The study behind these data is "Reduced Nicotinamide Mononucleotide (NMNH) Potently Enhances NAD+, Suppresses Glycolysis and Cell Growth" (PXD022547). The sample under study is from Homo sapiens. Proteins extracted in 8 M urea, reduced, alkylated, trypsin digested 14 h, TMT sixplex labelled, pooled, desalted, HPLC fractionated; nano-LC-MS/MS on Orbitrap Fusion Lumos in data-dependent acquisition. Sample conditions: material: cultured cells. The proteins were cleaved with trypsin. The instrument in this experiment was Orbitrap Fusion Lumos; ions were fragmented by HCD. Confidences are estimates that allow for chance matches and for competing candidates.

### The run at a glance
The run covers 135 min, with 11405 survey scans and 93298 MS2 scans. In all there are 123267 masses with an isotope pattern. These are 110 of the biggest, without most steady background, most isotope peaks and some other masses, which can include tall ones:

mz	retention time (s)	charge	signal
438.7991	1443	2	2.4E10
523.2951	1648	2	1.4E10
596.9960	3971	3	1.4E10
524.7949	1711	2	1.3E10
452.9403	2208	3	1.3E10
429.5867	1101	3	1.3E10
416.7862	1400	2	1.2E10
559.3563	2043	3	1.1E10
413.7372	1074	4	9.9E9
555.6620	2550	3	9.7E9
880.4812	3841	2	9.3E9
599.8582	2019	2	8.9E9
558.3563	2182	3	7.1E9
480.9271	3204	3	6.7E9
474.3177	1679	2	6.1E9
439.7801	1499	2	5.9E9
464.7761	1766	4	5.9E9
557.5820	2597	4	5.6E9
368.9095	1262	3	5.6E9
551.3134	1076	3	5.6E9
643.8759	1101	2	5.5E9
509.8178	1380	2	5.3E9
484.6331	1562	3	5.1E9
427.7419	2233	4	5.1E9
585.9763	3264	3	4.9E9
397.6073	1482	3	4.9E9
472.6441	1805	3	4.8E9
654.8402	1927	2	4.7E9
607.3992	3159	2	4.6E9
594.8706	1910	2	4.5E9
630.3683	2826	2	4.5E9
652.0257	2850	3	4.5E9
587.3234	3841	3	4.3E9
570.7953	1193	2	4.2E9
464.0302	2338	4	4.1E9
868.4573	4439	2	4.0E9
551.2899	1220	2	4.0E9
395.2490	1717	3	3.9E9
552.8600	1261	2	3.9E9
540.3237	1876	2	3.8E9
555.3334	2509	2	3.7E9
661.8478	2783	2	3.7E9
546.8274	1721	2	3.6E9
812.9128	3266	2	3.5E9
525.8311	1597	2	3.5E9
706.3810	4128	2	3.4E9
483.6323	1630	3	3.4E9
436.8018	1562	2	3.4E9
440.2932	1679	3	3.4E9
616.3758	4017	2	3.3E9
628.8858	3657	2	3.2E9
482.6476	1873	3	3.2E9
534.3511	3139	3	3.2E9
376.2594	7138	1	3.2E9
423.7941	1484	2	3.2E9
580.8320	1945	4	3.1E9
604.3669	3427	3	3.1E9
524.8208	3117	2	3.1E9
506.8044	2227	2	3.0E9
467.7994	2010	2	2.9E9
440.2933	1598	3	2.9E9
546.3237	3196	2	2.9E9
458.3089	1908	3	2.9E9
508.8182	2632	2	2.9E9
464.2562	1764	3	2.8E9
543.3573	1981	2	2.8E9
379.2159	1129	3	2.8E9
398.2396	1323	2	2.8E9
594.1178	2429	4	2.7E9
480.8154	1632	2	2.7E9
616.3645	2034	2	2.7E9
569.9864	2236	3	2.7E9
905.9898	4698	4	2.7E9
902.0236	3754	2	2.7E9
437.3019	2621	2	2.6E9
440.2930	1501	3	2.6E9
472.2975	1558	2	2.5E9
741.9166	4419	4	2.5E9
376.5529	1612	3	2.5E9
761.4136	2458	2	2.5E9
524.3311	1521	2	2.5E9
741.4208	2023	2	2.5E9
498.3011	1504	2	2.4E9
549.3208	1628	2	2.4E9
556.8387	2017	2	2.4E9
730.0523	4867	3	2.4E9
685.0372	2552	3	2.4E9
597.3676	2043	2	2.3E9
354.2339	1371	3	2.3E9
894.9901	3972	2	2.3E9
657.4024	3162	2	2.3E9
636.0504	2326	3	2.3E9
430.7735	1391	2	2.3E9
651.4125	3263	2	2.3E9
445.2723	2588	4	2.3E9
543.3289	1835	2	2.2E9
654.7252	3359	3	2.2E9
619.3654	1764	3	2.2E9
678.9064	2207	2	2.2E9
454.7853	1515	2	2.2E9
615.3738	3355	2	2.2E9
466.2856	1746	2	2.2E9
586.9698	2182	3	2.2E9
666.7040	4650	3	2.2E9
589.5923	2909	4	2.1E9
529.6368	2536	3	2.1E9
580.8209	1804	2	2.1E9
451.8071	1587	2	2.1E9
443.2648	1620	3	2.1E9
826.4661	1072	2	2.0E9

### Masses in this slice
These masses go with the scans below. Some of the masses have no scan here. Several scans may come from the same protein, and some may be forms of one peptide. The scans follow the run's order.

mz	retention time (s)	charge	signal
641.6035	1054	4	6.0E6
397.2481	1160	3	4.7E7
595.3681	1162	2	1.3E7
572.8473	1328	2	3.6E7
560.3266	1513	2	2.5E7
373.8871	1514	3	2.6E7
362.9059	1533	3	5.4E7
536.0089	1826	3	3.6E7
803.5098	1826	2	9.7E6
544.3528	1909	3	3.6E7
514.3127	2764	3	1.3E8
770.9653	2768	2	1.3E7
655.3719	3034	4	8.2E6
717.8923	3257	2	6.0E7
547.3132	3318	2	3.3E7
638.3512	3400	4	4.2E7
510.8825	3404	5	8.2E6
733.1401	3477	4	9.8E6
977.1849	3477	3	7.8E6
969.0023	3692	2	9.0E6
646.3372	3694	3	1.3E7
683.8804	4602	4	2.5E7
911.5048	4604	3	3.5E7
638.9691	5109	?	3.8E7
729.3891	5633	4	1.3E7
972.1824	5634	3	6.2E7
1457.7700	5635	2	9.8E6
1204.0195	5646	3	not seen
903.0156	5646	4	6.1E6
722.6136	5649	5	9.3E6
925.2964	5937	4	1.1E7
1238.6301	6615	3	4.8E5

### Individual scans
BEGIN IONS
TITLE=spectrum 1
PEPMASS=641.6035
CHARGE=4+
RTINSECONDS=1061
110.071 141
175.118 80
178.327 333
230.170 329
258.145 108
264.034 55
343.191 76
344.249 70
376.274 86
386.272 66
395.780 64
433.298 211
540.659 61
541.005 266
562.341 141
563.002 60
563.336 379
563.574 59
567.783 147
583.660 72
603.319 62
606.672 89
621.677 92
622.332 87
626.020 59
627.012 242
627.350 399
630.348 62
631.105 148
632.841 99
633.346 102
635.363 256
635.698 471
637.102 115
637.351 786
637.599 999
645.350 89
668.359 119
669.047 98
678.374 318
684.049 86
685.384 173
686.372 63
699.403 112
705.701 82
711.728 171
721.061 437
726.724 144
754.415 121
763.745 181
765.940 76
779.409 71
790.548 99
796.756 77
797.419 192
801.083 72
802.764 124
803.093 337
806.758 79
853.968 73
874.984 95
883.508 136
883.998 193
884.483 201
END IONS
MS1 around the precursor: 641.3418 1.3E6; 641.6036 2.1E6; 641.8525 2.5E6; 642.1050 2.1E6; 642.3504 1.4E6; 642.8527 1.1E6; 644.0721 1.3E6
What each peak is: y_1 +K[TMT6plex] (376.274) | y_2 +G (433.298) | y_3 +E (562.341) | y_4 +H (699.403) | y_12^3+ (627.012) | y_15^3+ +PSD (726.724) | b_1 +[TMT6plex]-R (386.272) | b_4 +PSD (685.384) | b_4^2+ (343.191) | b_12^3+ (622.332) | b_4-NH3 (668.359) | b_5-H2O (754.415) | prec-H2O^4+ (637.102) | prec-NH3^4+ (637.351) | Imm-H (110.071) | whole tag (230.170) | y_12^3+ isotope (627.350) | prec-NH3^4+ isotope (637.599)
Suggested sequence: [TMT6plex]-RPSDSSRPK[TMT6plex]EHEHEGK[TMT6plex]
Est. probability: 75%
Lower-ranked matches: something unlisted, probability 25%
From: SNW domain-containing protein 1 (SNW1, Q13573), if the peptide is right

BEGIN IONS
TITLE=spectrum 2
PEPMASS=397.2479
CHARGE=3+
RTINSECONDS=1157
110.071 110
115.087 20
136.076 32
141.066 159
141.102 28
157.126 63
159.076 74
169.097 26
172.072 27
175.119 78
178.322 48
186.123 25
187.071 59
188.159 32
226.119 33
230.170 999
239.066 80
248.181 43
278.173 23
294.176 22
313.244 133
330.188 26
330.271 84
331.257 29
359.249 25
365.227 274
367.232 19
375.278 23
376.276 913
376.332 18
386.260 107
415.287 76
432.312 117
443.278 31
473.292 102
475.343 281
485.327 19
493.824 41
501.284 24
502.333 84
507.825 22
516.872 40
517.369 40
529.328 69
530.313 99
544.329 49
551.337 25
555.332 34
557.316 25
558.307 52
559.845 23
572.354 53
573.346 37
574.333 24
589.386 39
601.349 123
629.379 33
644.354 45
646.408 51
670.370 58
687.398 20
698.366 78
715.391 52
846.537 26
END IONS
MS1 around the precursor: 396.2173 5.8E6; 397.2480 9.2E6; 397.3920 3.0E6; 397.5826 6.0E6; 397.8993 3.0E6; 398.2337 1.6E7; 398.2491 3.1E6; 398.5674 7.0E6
What each peak is: y_1 +K[TMT6plex] (376.276) | y_2 +V (475.343) | b_2 +[TMT6plex]-NV (443.278) | b_3 +S (530.313) | b_4 +N (644.354) | b_5 +A (715.391) | y_1-NH3 (359.249) | y_5-H2O^2+ (365.227) | b_5-NH3 (698.366) | a_2 (415.287) | a_5 (687.398) | whole tag (230.170)
Suggested sequence: [TMT6plex]-NVSNAVK[TMT6plex]
Est. probability: 90%
Lower-ranked matches: nothing close
From: Sorting nexin-13 (SNX13, Q9Y5W8)

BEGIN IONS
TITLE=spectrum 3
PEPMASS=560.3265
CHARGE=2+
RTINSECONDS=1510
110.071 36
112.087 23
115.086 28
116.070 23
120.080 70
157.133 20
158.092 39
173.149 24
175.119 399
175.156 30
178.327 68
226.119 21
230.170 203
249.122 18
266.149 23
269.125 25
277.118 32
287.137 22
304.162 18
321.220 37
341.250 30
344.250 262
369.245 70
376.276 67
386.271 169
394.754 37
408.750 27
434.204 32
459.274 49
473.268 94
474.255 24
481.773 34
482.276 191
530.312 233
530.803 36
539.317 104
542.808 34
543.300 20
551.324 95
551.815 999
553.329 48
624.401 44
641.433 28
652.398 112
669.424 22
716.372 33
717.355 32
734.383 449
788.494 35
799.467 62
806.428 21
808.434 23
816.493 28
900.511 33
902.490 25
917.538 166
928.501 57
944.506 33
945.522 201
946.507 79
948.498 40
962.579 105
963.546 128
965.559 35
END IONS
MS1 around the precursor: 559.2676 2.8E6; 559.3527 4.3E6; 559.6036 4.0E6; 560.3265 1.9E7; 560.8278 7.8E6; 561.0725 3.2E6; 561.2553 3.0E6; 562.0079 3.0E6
What each peak is: y_1 +R (175.119) | y_2 +E (304.162) | y_6 (734.383) | b_1 +[TMT6plex]-R (386.271) | b_4 +PSV (669.424) | b_5 +F (816.493) | b_5^2+ (408.750) | b_6^2+ +E (473.268) | y_1-NH3 (158.092) | y_2-NH3 (287.137) | y_3-NH3 (434.204) | y_6-H2O (716.372) | y_6-NH3 (717.355) | b_3-NH3 (553.329) | b_4-NH3 (652.398) | b_5-NH3 (799.467) | b_6-NH3 (928.501) | a_4 (641.433) | a_5 (788.494) | prec-H2O^2+ (551.324) | prec-NH3^2+ (551.815) | internal FE-CO (249.122) | internal FE (277.118) | Imm-R-NH3 (112.087) | Imm-F (120.080) | whole tag (230.170)
Suggested sequence: [TMT6plex]-RPSVFER
Est. probability: 95%
Lower-ranked matches: nothing close
From: Zinc finger CCCH domain-containing protein 13 (ZC3H13, Q5T200)

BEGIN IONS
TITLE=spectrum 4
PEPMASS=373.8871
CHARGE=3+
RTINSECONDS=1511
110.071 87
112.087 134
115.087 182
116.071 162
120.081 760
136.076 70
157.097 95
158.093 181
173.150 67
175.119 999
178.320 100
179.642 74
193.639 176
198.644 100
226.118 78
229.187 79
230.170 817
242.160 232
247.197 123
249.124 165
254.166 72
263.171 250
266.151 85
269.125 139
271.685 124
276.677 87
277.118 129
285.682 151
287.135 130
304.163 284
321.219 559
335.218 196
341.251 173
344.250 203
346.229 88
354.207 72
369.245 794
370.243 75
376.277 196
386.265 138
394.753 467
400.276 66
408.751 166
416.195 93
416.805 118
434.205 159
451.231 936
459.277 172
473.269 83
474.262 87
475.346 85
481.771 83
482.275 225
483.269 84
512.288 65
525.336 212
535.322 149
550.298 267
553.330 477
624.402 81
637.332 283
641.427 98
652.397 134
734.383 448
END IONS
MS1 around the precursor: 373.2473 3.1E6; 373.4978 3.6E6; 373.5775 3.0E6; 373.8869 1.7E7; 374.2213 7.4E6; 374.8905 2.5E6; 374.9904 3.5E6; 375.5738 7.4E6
Same neutral mass as scan 3, in a different charge state and at about the same time. Shared peaks include that scan's b_5^2+, b_6^2+, y_1, y_2 and y_6.
What each peak is: y_1 +R (175.119) | y_2 +E (304.163) | y_3 +F (451.231) | y_3^2+ (226.118) | y_4 +V (550.298) | y_5 +S (637.332) | y_6 +P (734.383) | b_1^2+ +[TMT6plex]-R (193.639) | b_3^2+ +PS (285.682) | b_4^2+ +V (335.218) | b_5^2+ +F (408.751) | b_6^2+ +E (473.269) | y_1-NH3 (158.093) | y_2-NH3 (287.135) | y_3-NH3 (434.205) | b_3-NH3 (553.330) | b_3-H2O^2+ (276.677) | b_4-NH3 (652.397) | internal FE-CO (249.124) | internal FE (277.118) | Imm-R-NH3 (112.087) | Imm-F (120.081) | whole tag (230.170)
Suggested sequence: [TMT6plex]-RPSVFER
Est. probability: 99%
Lower-ranked matches: nothing close
From: Zinc finger CCCH domain-containing protein 13 (ZC3H13, Q5T200)

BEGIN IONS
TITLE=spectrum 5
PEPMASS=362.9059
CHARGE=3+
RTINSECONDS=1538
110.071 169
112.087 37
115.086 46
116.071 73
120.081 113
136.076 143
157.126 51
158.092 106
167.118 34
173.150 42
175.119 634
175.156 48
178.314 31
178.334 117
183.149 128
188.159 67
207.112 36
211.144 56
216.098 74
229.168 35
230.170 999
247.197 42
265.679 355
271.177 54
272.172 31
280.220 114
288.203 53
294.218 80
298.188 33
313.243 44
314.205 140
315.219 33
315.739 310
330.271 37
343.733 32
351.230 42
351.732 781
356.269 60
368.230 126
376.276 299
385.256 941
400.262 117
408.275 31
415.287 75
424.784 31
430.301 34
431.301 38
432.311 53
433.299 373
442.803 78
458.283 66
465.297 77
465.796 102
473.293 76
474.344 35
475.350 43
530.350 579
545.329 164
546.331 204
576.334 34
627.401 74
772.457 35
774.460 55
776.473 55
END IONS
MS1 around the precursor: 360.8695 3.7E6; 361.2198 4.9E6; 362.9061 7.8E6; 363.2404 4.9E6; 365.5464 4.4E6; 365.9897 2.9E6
What each peak is: none made
Suggested sequence: none found

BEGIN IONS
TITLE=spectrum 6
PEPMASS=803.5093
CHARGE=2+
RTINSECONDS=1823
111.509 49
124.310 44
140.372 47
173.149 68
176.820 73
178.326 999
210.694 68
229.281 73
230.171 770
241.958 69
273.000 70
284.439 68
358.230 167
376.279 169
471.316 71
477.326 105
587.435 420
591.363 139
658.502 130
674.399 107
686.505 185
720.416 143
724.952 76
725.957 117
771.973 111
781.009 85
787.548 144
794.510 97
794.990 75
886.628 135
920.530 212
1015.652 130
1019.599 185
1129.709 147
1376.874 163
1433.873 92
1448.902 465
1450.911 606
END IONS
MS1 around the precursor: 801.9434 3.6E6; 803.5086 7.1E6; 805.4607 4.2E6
What each peak is: y_1 +K[TMT6plex] (376.279) | y_2 +T (477.326) | y_3 +N (591.363) | y_4 +E (720.416) | y_6 +TV (920.530) | y_7 +V (1019.599) | b_1 +[TMT6plex]-K[TMT6plex] (587.435) | b_2 +V (686.505) | b_3 +T (787.548) | b_4 +V (886.628) | b_5 +E (1015.652) | b_6 +N (1129.709) | a_2 (658.502) | prec-H2O^2+ (794.510) | prec-NH3^2+ (794.990) | whole tag (230.171)
Suggested sequence: [TMT6plex]-K[TMT6plex]VTVENTK[TMT6plex]
Est. probability: 99%
Lower-ranked matches: nothing close
From: Zinc finger CCCH domain-containing protein 13 (ZC3H13, Q5T200)

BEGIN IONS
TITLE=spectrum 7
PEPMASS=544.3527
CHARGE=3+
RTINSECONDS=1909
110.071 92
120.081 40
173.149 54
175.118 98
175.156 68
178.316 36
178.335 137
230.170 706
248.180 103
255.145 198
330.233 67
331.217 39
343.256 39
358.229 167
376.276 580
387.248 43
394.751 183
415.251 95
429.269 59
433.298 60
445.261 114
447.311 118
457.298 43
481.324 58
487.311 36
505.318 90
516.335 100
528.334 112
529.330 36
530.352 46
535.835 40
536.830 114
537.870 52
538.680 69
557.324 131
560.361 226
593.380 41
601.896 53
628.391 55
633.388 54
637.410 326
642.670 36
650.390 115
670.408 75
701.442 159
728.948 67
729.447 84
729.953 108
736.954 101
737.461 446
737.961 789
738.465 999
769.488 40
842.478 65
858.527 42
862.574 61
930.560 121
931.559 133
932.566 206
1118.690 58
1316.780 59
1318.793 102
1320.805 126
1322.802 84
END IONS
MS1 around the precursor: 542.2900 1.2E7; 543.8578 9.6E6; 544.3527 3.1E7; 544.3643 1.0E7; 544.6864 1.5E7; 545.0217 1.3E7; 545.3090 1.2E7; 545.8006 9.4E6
What each peak is: y_1 +K[TMT6plex] (376.276) | y_2 +E (505.318) | y_3 +K[TMT6plex] (862.574) | y_4^2+ +V (481.324) | y_5^2+ +I (537.870) | y_6^2+ +Q (601.896) | y_7^2+ +A (637.410) | b_1 +[TMT6plex]-Q (358.229) | b_2 +A (429.269) | b_3 +Q (557.324) | b_4 +I (670.408) | b_7^2+ +VK[TMT6plex]E (628.391) | y_2-H2O (487.311) | y_6-NH3^2+ (593.380) | a_1 (330.233) | a_3 (529.330) | prec-NH3^3+ (538.680) | whole tag (230.170)
Suggested sequence: [TMT6plex]-QAQIVK[TMT6plex]EK[TMT6plex]
Est. probability: 99%
Lower-ranked matches: nothing close
From: Gamma-taxilin (TXLNG, Q9NUQ3)

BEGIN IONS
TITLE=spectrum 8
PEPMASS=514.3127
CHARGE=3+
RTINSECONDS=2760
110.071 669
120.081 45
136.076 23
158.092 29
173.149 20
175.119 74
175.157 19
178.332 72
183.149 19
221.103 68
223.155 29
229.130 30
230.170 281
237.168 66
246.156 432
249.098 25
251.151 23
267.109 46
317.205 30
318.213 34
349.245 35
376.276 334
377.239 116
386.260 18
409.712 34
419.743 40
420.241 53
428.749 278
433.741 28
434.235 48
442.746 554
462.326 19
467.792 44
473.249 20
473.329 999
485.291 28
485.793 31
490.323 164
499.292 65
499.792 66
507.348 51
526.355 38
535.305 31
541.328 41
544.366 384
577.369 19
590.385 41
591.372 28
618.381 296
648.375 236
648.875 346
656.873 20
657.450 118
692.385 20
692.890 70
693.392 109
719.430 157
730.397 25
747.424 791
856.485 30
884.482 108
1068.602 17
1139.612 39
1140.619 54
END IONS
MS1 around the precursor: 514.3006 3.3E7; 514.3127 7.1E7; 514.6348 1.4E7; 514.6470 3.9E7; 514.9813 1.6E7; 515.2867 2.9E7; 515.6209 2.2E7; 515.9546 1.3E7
What each peak is: y_1 +K[TMT6plex] (376.276) | y_2 +P (473.329) | y_2^2+ (237.168) | y_3 +A (544.366) | y_4 +L (657.450) | b_1 +[TMT6plex]-F (377.239) | b_2 +L (490.323) | b_3 +Q (618.381) | b_4 +E (747.424) | b_5 +H (884.482) | b_5^2+ (442.746) | b_6^2+ +L (499.292) | b_7 +A (1068.602) | y_3-H2O (526.355) | b_4-NH3 (730.397) | b_5-H2O^2+ (433.741) | b_5-NH3^2+ (434.235) | a_1 (349.245) | a_2 (462.326) | a_3 (590.385) | a_4 (719.430) | a_5 (856.485) | internal HL-CO (223.155) | internal EH-H2O (249.098) | internal HL (251.151) | internal EH (267.109) | Imm-H (110.071) | Imm-F (120.081) | whole tag (230.170) | b_6^2+ isotope (499.792)
Suggested sequence: [TMT6plex]-FLQEHLAPK[TMT6plex]
Est. probability: 99%
Lower-ranked matches: nothing close
From: Isovaleryl-CoA dehydrogenase, mitochondrial (IVD, P26440)

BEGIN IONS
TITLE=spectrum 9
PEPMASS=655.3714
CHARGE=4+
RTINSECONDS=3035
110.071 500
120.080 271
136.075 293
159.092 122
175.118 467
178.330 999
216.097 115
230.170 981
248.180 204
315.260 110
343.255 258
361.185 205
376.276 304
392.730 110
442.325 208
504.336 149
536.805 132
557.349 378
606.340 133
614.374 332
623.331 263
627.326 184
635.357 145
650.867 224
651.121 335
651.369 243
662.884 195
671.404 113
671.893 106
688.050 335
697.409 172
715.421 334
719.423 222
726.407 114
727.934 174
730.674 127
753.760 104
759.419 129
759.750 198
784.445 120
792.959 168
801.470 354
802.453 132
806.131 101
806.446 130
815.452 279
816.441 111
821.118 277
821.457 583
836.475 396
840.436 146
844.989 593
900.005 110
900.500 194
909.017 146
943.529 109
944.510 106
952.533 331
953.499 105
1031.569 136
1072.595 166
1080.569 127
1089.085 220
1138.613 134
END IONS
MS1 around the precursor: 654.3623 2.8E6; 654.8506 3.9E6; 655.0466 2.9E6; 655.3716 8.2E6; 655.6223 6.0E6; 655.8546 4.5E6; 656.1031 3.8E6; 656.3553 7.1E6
What each peak is: y_1 +R (175.118) | y_3 +GE (361.185) | y_7 (1072.595) | y_7^2+ (536.805) | y_9^2+ +IR (671.404) | y_10^2+ +I (727.934) | y_11^2+ +F (801.470) | y_12^2+ +S (844.989) | y_13^2+ +Q (909.017) | y_13^3+ (606.340) | y_14^2+ +S (952.533) | y_14^3+ (635.357) | y_16^2+ +GT (1031.569) | y_16^3+ (688.050) | y_17^2+ +N[Deamidated] (1089.085) | y_18^2+ +V (1138.613) | y_18^3+ (759.419) | b_1 +[TMT6plex]-L (343.255) | b_2 +V (442.325) | b_3 +N[Deamidated] (557.349) | b_4 +G (614.374) | b_5 +T (715.421) | b_6 +S (802.453) | b_18^3+ (815.452) | y_9-NH3^2+ (662.884) | y_10-NH3^2+ (719.423) | y_11-NH3^2+ (792.959) | y_12-NH3^2+ (836.475) | y_13-H2O^2+ (900.005) | y_13-NH3^2+ (900.500) | y_14-H2O^2+ (943.529) | y_17-NH3^2+ (1080.569) | b_5-H2O (697.409) | b_6-H2O (784.445) | a_1 (315.260) | prec-H2O^4+ (650.867) | prec-NH3^4+ (651.121) | internal SQ (216.097) | Imm-F (120.080) | whole tag (230.170) | prec-NH3^4+ isotope (651.369) | y_18^3+ isotope (759.750)
Suggested sequence: [TMT6plex]-LVN[Deamidated]GTSQSFIIRPQK[TMT6plex]EGER
Est. probability: 99%
Lower-ranked matches: nothing close
From: Focal adhesion kinase 1 (PTK2, Q05397)

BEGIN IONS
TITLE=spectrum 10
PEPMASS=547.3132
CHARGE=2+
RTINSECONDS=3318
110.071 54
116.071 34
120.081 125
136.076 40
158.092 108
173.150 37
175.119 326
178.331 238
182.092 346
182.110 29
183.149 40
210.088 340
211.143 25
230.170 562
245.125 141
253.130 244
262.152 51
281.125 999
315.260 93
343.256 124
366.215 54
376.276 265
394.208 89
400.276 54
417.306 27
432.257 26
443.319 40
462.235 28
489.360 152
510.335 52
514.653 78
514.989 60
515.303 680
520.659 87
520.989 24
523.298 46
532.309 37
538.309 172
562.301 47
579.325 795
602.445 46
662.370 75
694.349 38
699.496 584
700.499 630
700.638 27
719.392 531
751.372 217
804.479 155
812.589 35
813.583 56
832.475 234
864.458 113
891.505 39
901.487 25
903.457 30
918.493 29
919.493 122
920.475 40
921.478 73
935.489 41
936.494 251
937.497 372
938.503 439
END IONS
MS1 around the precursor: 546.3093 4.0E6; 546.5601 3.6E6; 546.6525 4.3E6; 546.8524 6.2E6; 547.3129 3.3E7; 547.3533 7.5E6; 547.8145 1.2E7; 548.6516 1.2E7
What each peak is: y_1 +R (175.119) | y_2 +S (262.152) | y_4 +GL (432.257) | y_5 +F (579.325) | y_6 +D (694.349) | y_7 +G (751.372) | b_1 +[TMT6plex]-L (343.256) | b_2 +G (400.276) | b_3 +D (515.303) | b_4 +F (662.370) | b_5 +G (719.392) | b_6 +L (832.475) | y_1-NH3 (158.092) | y_2-NH3 (245.125) | y_5-NH3 (562.301) | a_1 (315.260) | a_6 (804.479) | prec-H2O^2+ (538.309) | Imm-F (120.081) | whole tag (230.170)
Suggested sequence: [TMT6plex]-LGDFGLSR
Est. probability: 99%
Lower-ranked matches: nothing close
From: Focal adhesion kinase 1 (PTK2, Q05397) (or a close relative)

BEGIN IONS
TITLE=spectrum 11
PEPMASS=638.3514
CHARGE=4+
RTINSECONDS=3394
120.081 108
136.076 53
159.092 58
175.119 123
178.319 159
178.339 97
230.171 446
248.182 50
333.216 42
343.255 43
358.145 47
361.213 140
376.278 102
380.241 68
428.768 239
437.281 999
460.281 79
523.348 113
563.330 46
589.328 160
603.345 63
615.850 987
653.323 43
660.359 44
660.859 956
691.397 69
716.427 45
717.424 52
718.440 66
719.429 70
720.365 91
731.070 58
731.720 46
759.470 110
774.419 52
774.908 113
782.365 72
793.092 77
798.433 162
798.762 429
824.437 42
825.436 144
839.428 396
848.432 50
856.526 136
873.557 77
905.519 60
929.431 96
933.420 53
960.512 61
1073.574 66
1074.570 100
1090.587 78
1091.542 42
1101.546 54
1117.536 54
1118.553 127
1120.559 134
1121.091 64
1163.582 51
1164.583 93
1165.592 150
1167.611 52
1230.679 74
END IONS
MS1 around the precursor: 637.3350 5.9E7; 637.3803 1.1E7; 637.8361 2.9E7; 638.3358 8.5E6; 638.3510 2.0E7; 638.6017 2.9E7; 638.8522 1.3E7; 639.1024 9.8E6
What each peak is: y_1 +K[TMT6plex] (376.278) | y_2 +F (523.348) | y_5 +PPR (873.557) | y_5^2+ (437.281) | y_8^2+ +PME (615.850) | b_1 +[TMT6plex]-M (361.213) | b_2 +V (460.281) | b_3 +E (589.328) | b_4 +M (720.365) | b_5 +Q (848.432) | b_6^2+ +K[TMT6plex] (603.345) | b_7^2+ +D (660.859) | b_9^2+ +PM (774.908) | b_10^2+ +E (839.428) | y_4-NH3 (759.470) | y_4-NH3^2+ (380.241) | y_5-NH3 (856.526) | y_5-NH3^2+ (428.768) | a_1 (333.216) | internal PME (358.145) | Imm-F (120.081) | whole tag (230.171)
Suggested sequence: [TMT6plex]-MVEMQK[TMT6plex]DPMEPPRFK[TMT6plex]
Est. probability: 99%
Lower-ranked matches: nothing close
From: SNW domain-containing protein 1 (SNW1, Q13573)

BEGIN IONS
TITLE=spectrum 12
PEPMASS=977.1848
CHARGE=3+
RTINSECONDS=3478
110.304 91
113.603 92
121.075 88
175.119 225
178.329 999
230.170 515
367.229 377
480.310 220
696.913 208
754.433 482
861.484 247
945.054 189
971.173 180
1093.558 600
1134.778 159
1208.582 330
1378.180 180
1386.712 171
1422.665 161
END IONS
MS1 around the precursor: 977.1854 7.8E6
What each peak is: y_1 +R (175.119) | y_10 (1093.558) | y_11 +D (1208.582) | y_13 +VD (1422.665) | b_1 +[TMT6plex]-H (367.229) | b_2 +I (480.310) | b_8^2+ (696.913) | b_9^2+ +D (754.433) | b_11^2+ +VD (861.484) | prec-H2O^3+ (971.173) | whole tag (230.170)
Suggested sequence: [TMT6plex]-HIIENAK[TMT6plex]QDVDDEYGVSQALAR
Est. probability: 90%
Lower-ranked matches: nothing close
From: SWI/SNF-related matrix-associated actin-dependent regulator of chromatin subfamily A member 4 (SMARCA4, P51532)

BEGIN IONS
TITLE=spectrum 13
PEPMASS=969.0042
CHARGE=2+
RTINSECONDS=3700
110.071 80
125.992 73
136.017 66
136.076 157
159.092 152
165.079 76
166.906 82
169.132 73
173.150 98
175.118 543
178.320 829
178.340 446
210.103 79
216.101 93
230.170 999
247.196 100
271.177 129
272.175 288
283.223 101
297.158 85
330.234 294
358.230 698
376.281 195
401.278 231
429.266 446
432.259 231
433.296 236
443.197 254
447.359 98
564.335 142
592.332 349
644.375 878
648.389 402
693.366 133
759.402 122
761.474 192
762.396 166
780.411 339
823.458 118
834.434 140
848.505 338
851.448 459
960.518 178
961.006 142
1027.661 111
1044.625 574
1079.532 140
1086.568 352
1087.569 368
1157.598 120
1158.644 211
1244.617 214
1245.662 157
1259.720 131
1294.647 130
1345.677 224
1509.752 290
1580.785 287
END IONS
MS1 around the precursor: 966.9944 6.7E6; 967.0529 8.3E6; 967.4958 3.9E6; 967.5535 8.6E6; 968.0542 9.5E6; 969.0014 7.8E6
What each peak is: y_1 +R (175.118) | y_5 (644.375) | y_6 +D (759.402) | y_9 +PMV (1086.568) | y_10 +A (1157.598) | y_11 +S (1244.617) | y_12 +T (1345.677) | b_1 +[TMT6plex]-Q (358.230) | b_2 +A (429.266) | b_3 +Y (592.332) | b_4 +T (693.366) | b_5 +S (780.411) | b_6 +A (851.448) | b_8 +PM (1079.532) | y_2-NH3 (271.177) | b_5-H2O (762.396) | b_6-NH3 (834.434) | a_1 (330.234) | a_2 (401.278) | a_3 (564.335) | internal PMVD (443.197) | Imm-Y (136.076) | whole tag (230.170) | y_9 isotope (1087.569)
Suggested sequence: [TMT6plex]-QAYTSAPMVDNELLR
Est. probability: 99%
Lower-ranked matches: nothing close
From: Zinc finger CCCH domain-containing protein 13 (ZC3H13, Q5T200)

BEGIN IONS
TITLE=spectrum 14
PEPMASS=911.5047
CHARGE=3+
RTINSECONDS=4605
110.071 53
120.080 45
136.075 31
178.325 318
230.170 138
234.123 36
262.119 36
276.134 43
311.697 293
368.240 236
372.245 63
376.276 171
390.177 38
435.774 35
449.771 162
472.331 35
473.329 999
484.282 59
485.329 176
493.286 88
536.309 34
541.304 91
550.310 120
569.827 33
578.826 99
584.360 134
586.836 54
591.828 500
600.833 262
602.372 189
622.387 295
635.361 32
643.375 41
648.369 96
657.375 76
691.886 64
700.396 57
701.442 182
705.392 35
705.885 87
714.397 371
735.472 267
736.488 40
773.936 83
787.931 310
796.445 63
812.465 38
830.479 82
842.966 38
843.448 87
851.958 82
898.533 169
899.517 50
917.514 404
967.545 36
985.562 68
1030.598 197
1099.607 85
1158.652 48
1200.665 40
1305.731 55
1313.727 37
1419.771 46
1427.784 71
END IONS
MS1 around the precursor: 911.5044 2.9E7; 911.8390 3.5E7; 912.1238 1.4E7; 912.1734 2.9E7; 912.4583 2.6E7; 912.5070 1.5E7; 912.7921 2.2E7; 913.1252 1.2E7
What each peak is: y_1 +K[TMT6plex] (376.276) | y_2 +P (473.329) | y_3 +E (602.372) | y_4 +V (701.442) | y_5 +E (830.479) | y_6 +S (917.514) | y_7 +I (1030.598) | y_8 +Q (1158.652) | y_9 +F (1305.731) | y_10 +N (1419.771) | b_2 +[TMT6plex]-AA (372.245) | b_3 +L (485.329) | b_4 +H (622.387) | b_4^2+ (311.697) | b_5 +L (735.472) | b_5^2+ (368.240) | b_6 +Y (898.533) | b_6^2+ (449.771) | b_7 +S (985.562) | b_7^2+ (493.286) | b_8 +N (1099.607) | b_8^2+ (550.310) | b_9 +T (1200.665) | b_9^2+ (600.833) | b_10^2+ +L (657.375) | b_11 +N (1427.784) | b_11^2+ (714.397) | b_12^2+ +F (787.931) | b_13^2+ +Q (851.958) | y_3-H2O (584.360) | y_5-H2O (812.465) | b_7-H2O^2+ (484.282) | b_8-H2O^2+ (541.304) | b_9-H2O^2+ (591.828) | b_10-H2O^2+ (648.369) | b_11-H2O^2+ (705.392) | b_11-NH3^2+ (705.885) | b_13-NH3^2+ (843.448) | internal NF-CO (234.123) | internal NF (262.119) | internal FQ (276.134) | internal NFQ (390.177) | Imm-H (110.071) | Imm-F (120.080) | Imm-Y (136.075) | whole tag (230.170)
Suggested sequence: [TMT6plex]-AALHLYSNTLNFQISEVEPK[TMT6plex]
Est. probability: 99%
Lower-ranked matches: nothing close
From: N-alpha-acetyltransferase 10 (NAA10, P41227)

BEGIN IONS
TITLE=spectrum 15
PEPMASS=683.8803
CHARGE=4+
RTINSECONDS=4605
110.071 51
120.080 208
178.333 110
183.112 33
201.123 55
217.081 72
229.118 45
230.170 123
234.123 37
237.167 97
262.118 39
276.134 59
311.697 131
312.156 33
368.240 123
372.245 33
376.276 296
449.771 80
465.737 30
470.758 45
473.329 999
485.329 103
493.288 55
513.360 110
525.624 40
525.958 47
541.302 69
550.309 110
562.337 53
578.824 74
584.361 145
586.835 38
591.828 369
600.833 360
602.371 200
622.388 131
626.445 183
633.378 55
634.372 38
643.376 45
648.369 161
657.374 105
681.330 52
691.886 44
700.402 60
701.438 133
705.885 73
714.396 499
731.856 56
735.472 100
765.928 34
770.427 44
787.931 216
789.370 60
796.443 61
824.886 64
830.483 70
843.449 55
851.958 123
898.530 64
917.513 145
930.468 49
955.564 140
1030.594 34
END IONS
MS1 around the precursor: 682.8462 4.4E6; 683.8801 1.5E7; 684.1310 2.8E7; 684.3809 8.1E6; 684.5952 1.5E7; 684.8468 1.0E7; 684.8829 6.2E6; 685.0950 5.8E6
Same neutral mass as scan 14, in a different charge state and at about the same time. Shared peaks include scan 14's b_13^2+, y_1, y_2, y_3, y_4, y_5, y_6 and y_7.
What each peak is: y_1 +K[TMT6plex] (376.276) | y_2 +P (473.329) | y_2^2+ (237.167) | y_3 +E (602.371) | y_4 +V (701.438) | y_5 +E (830.483) | y_6 +S (917.513) | y_7 +I (1030.594) | b_2 +[TMT6plex]-AA (372.245) | b_3 +L (485.329) | b_4 +H (622.388) | b_4^2+ (311.697) | b_5 +L (735.472) | b_5^2+ (368.240) | b_6 +Y (898.530) | b_6^2+ (449.771) | b_7^2+ +S (493.288) | b_8^2+ +N (550.309) | b_9^2+ +T (600.833) | b_10^2+ +L (657.374) | b_11^2+ +N (714.396) | b_12^2+ +F (787.931) | b_13^2+ +Q (851.958) | y_3-H2O (584.361) | b_8-H2O^2+ (541.302) | b_9-H2O^2+ (591.828) | b_10-H2O^2+ (648.369) | b_11-NH3^2+ (705.885) | b_13-NH3^2+ (843.449) | internal IS-H2O (183.112) | internal IS (201.123) | internal SE (217.081) | internal EV (229.118) | internal NF-CO (234.123) | internal NF (262.118) | internal FQ (276.134) | Imm-H (110.071) | Imm-F (120.080) | whole tag (230.170)
Suggested sequence: [TMT6plex]-AALHLYSNTLNFQISEVEPK[TMT6plex]
Est. probability: 99%
Lower-ranked matches: nothing close
From: N-alpha-acetyltransferase 10 (NAA10, P41227)
Probable co-eluting peptide: [TMT6plex]-VAILVDDMADTC[Carbamidomethyl]GTIC[Carbamidomethyl]HAADK[TMT6plex] (4+, m/z 684.35): b_3 (513.360) | y_3 (562.337) | b_4 (626.445) | y_4 (633.378) | y_6 (930.468) | b_7 (955.564)

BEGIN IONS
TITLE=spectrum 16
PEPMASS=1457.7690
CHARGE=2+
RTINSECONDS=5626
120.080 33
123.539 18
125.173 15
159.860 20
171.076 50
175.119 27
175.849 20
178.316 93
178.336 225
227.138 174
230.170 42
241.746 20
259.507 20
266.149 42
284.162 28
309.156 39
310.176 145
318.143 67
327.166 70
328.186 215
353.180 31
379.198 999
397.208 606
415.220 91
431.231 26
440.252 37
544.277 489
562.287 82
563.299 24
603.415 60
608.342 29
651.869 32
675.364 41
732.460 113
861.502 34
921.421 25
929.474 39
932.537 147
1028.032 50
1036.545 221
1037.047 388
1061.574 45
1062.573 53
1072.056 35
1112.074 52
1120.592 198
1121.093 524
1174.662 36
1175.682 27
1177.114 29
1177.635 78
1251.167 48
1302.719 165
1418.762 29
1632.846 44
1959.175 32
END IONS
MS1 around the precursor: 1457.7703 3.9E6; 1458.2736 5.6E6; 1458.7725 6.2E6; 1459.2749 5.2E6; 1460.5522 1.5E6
What each peak is: y_1 +R (175.119) | y_3 +K[TMT6plex]A (603.415) | y_4 +E (732.460) | y_5 +E (861.502) | y_6 +A (932.537) | y_7 +E (1061.574) | y_8 +L (1174.662) | y_9 +Q (1302.719) | y_12 +SQD (1632.846) | y_16^2+ (1036.545) | y_17^2+ +A (1072.056) | y_18^2+ +P (1120.592) | b_2 +[Acetyl]-AL (227.138) | b_3 +T (328.186) | b_4 +S (415.220) | b_5 +F (562.287) | b_6 +L (675.364) | y_16-NH3^2+ (1028.032) | y_18-NH3^2+ (1112.074) | b_3-H2O (310.176) | b_4-H2O (397.208) | b_5-H2O (544.277) | internal PAP (266.149) | internal PTQ-H2O (309.156) | internal PTQ (327.166) | internal PTQL (440.252) | internal PAPTQL (608.342) | Imm-F (120.080) | whole tag (230.170) | y_16^2+ isotope (1037.047) | y_7 isotope (1062.573)
Suggested sequence: [Acetyl]-ALTSFLPAPTQLSQDQLEAEEK[TMT6plex]AR
Est. probability: 99%
Lower-ranked matches: nothing close
From: SNW domain-containing protein 1 (SNW1, Q13573)

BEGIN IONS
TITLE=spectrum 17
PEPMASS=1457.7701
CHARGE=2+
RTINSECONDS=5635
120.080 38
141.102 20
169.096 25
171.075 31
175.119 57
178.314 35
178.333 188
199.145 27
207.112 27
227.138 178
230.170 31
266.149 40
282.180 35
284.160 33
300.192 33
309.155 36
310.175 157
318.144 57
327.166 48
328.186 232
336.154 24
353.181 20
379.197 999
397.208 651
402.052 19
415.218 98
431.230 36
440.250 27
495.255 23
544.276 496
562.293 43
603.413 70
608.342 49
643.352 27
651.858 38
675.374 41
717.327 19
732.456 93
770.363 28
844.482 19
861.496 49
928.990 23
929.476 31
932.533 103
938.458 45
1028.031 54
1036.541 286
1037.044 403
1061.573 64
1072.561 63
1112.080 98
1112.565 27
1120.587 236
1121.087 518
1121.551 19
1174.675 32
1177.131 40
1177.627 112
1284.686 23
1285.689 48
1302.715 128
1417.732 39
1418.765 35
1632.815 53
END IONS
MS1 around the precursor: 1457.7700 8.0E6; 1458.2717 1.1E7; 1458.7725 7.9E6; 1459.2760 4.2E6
The same precursor as scan 16 and at about the same time. Shared peaks include that scan's y_3, y_4, y_5, y_6, y_7, y_9, y_16^2+ and y_18^2+.
What each peak is: y_1 +R (175.119) | y_3 +K[TMT6plex]A (603.413) | y_4 +E (732.456) | y_5 +E (861.496) | y_6 +A (932.533) | y_7 +E (1061.573) | y_9 +QL (1302.715) | y_10 +D (1417.732) | y_16^2+ (1036.541) | y_18^2+ +PA (1120.587) | y_19^2+ +L (1177.131) | b_2 +[Acetyl]-AL (227.138) | b_3 +T (328.186) | b_4 +S (415.218) | b_5 +F (562.293) | b_6 +L (675.374) | y_9-NH3 (1285.689) | y_14-NH3^2+ (928.990) | y_16-NH3^2+ (1028.031) | y_18-NH3^2+ (1112.080) | b_3-H2O (310.175) | b_4-H2O (397.208) | b_5-H2O (544.276) | a_2 (199.145) | a_3 (300.192) | internal PA-CO (141.102) | internal PA (169.096) | internal PAP (266.149) | internal LPA (282.180) | internal PTQ-H2O (309.155) | internal TSF-H2O (318.144) | internal PTQ (327.166) | internal TSF (336.154) | internal PTQL (440.250) | internal PAPTQ (495.255) | internal PAPTQL (608.342) | Imm-F (120.080) | whole tag (230.170) | y_16^2+ isotope (1037.044) | y_18^2+ isotope (1121.087)
Suggested sequence: [Acetyl]-ALTSFLPAPTQLSQDQLEAEEK[TMT6plex]AR
Est. probability: 99%
Lower-ranked matches: nothing close
From: SNW domain-containing protein 1 (SNW1, Q13573)

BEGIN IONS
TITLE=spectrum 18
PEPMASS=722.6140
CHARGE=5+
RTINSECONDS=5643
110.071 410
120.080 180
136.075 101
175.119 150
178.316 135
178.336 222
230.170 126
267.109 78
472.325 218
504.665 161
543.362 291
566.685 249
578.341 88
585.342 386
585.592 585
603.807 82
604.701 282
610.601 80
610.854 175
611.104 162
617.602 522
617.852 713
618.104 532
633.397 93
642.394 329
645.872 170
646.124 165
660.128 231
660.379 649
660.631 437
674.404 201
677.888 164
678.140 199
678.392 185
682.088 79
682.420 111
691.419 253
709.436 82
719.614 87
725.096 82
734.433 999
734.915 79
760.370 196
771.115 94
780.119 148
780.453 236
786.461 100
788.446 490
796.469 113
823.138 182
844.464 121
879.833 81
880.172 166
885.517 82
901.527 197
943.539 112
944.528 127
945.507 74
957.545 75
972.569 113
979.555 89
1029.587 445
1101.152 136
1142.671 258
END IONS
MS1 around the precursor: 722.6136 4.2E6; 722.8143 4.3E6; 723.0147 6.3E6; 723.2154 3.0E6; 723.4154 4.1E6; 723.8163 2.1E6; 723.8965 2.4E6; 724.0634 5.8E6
What each peak is: y_1 +R (175.119) | y_4 +ALL (472.325) | y_5 +A (543.362) | y_6 +M (674.404) | y_7 +N (788.446) | y_8 +L (901.527) | y_9 +A (972.569) | y_10 +G (1029.587) | y_11 +L (1142.671) | b_7^3+ (504.665) | b_9^3+ +AD (566.685) | b_10^3+ +N (604.701) | b_11^3+ +L (642.394) | b_12^3+ +F (691.419) | b_13^2+ +E (1101.152) | b_13^3+ (734.433) | b_14^3+ +H (780.119) | b_15^3+ +E (823.138) | b_17^3+ +LG (879.833) | internal EH (267.109) | Imm-H (110.071) | Imm-F (120.080) | whole tag (230.170) | b_14^3+ isotope (780.453) | b_17^3+ isotope (880.172)
Suggested sequence: [TMT6plex]-LLEK[TMT6plex]PK[TMT6plex]DADNLFEHELGALNMAALLR
Est. probability: 99%
Lower-ranked matches: nothing close
From: Zinc finger CCCH domain-containing protein 13 (ZC3H13, Q5T200)

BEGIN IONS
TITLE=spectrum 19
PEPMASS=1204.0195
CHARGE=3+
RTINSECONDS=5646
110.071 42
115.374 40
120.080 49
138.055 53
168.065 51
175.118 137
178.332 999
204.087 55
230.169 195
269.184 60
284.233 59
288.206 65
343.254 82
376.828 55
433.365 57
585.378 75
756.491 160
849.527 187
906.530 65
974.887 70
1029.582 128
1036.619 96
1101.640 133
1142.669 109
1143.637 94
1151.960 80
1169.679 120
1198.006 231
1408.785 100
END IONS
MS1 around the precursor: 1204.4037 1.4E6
What each peak is: y_1 +R (175.118) | y_2 +L (288.206) | y_10 (1029.582) | y_11 +L (1142.669) | y_13 +HE (1408.785) | b_1 +[TMT6plex]-L (343.254) | b_3 +LE (585.378) | b_7^2+ (756.491) | b_9^2+ +AD (849.527) | b_10^2+ +N (906.530) | b_12^2+ +LF (1036.619) | b_14^2+ +EH (1169.679) | prec-NH3^3+ (1198.006) | Imm-H (110.071) | Imm-F (120.080) | whole tag (230.169)
Suggested sequence: [TMT6plex]-LLEK[TMT6plex]PK[TMT6plex]DADNLFEHELGALNMAALLR as its M+1 isotope
Est. probability: 90%
Lower-ranked matches: nothing close
From: Zinc finger CCCH domain-containing protein 13 (ZC3H13, Q5T200)

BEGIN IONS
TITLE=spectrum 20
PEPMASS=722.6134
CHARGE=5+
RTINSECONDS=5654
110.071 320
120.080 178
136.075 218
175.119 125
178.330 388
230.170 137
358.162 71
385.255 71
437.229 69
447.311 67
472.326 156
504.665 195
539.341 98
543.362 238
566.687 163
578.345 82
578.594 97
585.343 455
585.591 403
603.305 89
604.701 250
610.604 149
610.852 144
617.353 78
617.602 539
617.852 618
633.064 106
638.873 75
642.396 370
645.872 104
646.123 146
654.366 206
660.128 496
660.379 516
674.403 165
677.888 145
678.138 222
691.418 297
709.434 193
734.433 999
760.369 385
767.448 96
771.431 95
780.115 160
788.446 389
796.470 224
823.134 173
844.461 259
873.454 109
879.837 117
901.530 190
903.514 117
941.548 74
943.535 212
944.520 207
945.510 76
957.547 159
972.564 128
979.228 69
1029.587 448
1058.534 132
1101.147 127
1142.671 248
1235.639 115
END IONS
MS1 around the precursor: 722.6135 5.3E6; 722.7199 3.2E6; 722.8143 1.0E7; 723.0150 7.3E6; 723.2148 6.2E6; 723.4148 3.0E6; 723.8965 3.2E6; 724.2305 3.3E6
The same precursor as scan 18 and at about the same time. Recurring here: that scan's y_4, y_5, y_6, y_7, y_8, y_9, y_10 and y_11.
What each peak is: y_1 +R (175.119) | y_4 +ALL (472.326) | y_5 +A (543.362) | y_6 +M (674.403) | y_7 +N (788.446) | y_8 +L (901.530) | y_9 +A (972.564) | y_10 +G (1029.587) | y_11 +L (1142.671) | b_7^3+ (504.665) | b_9^3+ +AD (566.687) | b_10^3+ +N (604.701) | b_11^3+ +L (642.396) | b_12^3+ +F (691.418) | b_13^2+ +E (1101.147) | b_13^3+ (734.433) | b_14^3+ +H (780.115) | b_15^3+ +E (823.134) | b_17^3+ +LG (879.837) | b_18^3+ +A (903.514) | b_20^3+ +LN (979.228) | Imm-H (110.071) | Imm-F (120.080) | whole tag (230.170)
Suggested sequence: [TMT6plex]-LLEK[TMT6plex]PK[TMT6plex]DADNLFEHELGALNMAALLR
Est. probability: 99%
Lower-ranked matches: nothing close
From: Zinc finger CCCH domain-containing protein 13 (ZC3H13, Q5T200)

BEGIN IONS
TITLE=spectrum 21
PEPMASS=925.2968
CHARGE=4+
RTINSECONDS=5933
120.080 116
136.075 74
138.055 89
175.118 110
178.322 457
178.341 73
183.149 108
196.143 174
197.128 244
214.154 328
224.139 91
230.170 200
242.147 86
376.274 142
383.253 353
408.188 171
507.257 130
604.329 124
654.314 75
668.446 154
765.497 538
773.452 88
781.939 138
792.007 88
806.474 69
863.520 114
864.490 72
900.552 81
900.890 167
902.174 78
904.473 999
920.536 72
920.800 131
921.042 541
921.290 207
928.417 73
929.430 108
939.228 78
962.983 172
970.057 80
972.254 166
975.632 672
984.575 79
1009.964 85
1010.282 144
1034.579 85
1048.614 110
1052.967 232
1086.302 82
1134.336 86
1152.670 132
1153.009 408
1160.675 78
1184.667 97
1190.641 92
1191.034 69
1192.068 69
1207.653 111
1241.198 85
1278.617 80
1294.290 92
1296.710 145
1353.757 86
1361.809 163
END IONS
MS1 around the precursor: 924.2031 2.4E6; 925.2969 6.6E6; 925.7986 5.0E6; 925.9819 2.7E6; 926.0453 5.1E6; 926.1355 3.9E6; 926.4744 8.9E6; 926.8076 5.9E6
What each peak is: y_1 +K[TMT6plex] (376.274) | y_4 +LM[Oxidation]H (773.452) | y_11^2+ (806.474) | prec-H2O^4+ (920.536) | prec-NH3^4+ (920.800) | Imm-F (120.080) | whole tag (230.170)
Suggested sequence: [TMT6plex]-NGGAIDK[TMT6plex]K[TMT6plex]LTTLADLFRPPIDLM[Oxidation]HK[TMT6plex] as its M+1 isotope
Est. probability: 20%
Lower-ranked matches: [TMT6plex]-KPVPARPPPPTNFPPPRPPPPSRPAPPPRK[TMT6plex], probability 20%; something unlisted, probability 60%

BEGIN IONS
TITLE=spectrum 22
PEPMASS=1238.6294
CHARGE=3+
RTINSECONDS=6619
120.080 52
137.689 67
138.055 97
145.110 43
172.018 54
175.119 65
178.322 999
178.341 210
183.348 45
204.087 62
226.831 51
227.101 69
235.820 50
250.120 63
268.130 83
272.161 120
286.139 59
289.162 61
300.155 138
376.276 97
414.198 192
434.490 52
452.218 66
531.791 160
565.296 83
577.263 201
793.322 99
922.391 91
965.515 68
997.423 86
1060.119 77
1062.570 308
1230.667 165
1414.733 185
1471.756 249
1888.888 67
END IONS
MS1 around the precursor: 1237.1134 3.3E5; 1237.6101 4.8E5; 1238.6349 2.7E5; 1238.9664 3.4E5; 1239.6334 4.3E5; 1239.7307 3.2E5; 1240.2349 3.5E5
What each peak is: none made
Suggested sequence: no peptide assigned

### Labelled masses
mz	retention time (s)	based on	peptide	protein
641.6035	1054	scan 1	[TMT6plex]-RPSDSSRPK[TMT6plex]EHEHEGK[TMT6plex] (uncertain)	SNW1, if the peptide is right
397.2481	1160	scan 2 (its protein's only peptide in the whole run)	[TMT6plex]-NVSNAVK[TMT6plex]	SNX13 (rests on one peptide)
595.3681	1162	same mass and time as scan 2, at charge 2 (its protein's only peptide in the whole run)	[TMT6plex]-NVSNAVK[TMT6plex]	SNX13 (rests on one peptide)
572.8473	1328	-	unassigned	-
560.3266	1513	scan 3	[TMT6plex]-RPSVFER	ZC3H13
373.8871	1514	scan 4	[TMT6plex]-RPSVFER	ZC3H13
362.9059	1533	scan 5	unassigned	-
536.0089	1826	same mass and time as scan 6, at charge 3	[TMT6plex]-K[TMT6plex]VTVENTK[TMT6plex]	ZC3H13
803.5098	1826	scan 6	[TMT6plex]-K[TMT6plex]VTVENTK[TMT6plex]	ZC3H13
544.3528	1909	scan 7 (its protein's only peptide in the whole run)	[TMT6plex]-QAQIVK[TMT6plex]EK[TMT6plex]	TXLNG (rests on one peptide)
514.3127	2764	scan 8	[TMT6plex]-FLQEHLAPK[TMT6plex]	IVD
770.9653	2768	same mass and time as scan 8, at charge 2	[TMT6plex]-FLQEHLAPK[TMT6plex]	IVD
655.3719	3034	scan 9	[TMT6plex]-LVN[Deamidated]GTSQSFIIRPQK[TMT6plex]EGER	PTK2
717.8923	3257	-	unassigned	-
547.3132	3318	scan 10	[TMT6plex]-LGDFGLSR	PTK2 (or a close relative)
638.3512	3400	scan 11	[TMT6plex]-MVEMQK[TMT6plex]DPMEPPRFK[TMT6plex]	SNW1
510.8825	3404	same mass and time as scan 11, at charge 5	[TMT6plex]-MVEMQK[TMT6plex]DPMEPPRFK[TMT6plex]	SNW1
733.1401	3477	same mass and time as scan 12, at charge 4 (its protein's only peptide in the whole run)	[TMT6plex]-HIIENAK[TMT6plex]QDVDDEYGVSQALAR	SMARCA4 (rests on one peptide)
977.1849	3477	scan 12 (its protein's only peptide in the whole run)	[TMT6plex]-HIIENAK[TMT6plex]QDVDDEYGVSQALAR	SMARCA4 (rests on one peptide)
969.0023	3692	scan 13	[TMT6plex]-QAYTSAPMVDNELLR	ZC3H13
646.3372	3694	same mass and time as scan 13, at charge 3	[TMT6plex]-QAYTSAPMVDNELLR	ZC3H13
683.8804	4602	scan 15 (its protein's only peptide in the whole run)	[TMT6plex]-AALHLYSNTLNFQISEVEPK[TMT6plex]	NAA10 (rests on one peptide)
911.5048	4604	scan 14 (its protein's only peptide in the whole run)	[TMT6plex]-AALHLYSNTLNFQISEVEPK[TMT6plex]	NAA10 (rests on one peptide)
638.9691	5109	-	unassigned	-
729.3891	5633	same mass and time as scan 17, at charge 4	[Acetyl]-ALTSFLPAPTQLSQDQLEAEEK[TMT6plex]AR	SNW1
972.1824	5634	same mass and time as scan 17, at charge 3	[Acetyl]-ALTSFLPAPTQLSQDQLEAEEK[TMT6plex]AR	SNW1
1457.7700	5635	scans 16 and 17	[Acetyl]-ALTSFLPAPTQLSQDQLEAEEK[TMT6plex]AR	SNW1
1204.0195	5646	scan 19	[TMT6plex]-LLEK[TMT6plex]PK[TMT6plex]DADNLFEHELGALNMAALLR as its M+1 isotope	ZC3H13
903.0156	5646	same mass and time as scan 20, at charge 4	[TMT6plex]-LLEK[TMT6plex]PK[TMT6plex]DADNLFEHELGALNMAALLR	ZC3H13
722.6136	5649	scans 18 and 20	[TMT6plex]-LLEK[TMT6plex]PK[TMT6plex]DADNLFEHELGALNMAALLR	ZC3H13
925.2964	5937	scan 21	[TMT6plex]-NGGAIDK[TMT6plex]K[TMT6plex]LTTLADLFRPPIDLM[Oxidation]HK[TMT6plex] as its M+1 isotope (only a guess)	-
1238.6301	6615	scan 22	unassigned	-

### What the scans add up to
- Scans 3, 4, 6, 13, 18, 19 and 20: 4 peptides of Zinc finger CCCH domain-containing protein 13 (ZC3H13, Q5T200). These scans cover residues 7-14, 23-29, 1552-1577 and 1617-1631 of its 1668 residues.
- Scans 9 and 10: 2 peptides of Focal adhesion kinase 1 (PTK2, Q05397). These scans cover residues 350-368 and 562-569 of its 1052 residues. 1 of the peptides could also come from a close relative.
- Scans 11, 16 and 17: 2 peptides of SNW domain-containing protein 1 (SNW1, Q13573). These scans cover residues 2-25 and 199-213 of its 536 residues. Scan 1 may belong here too.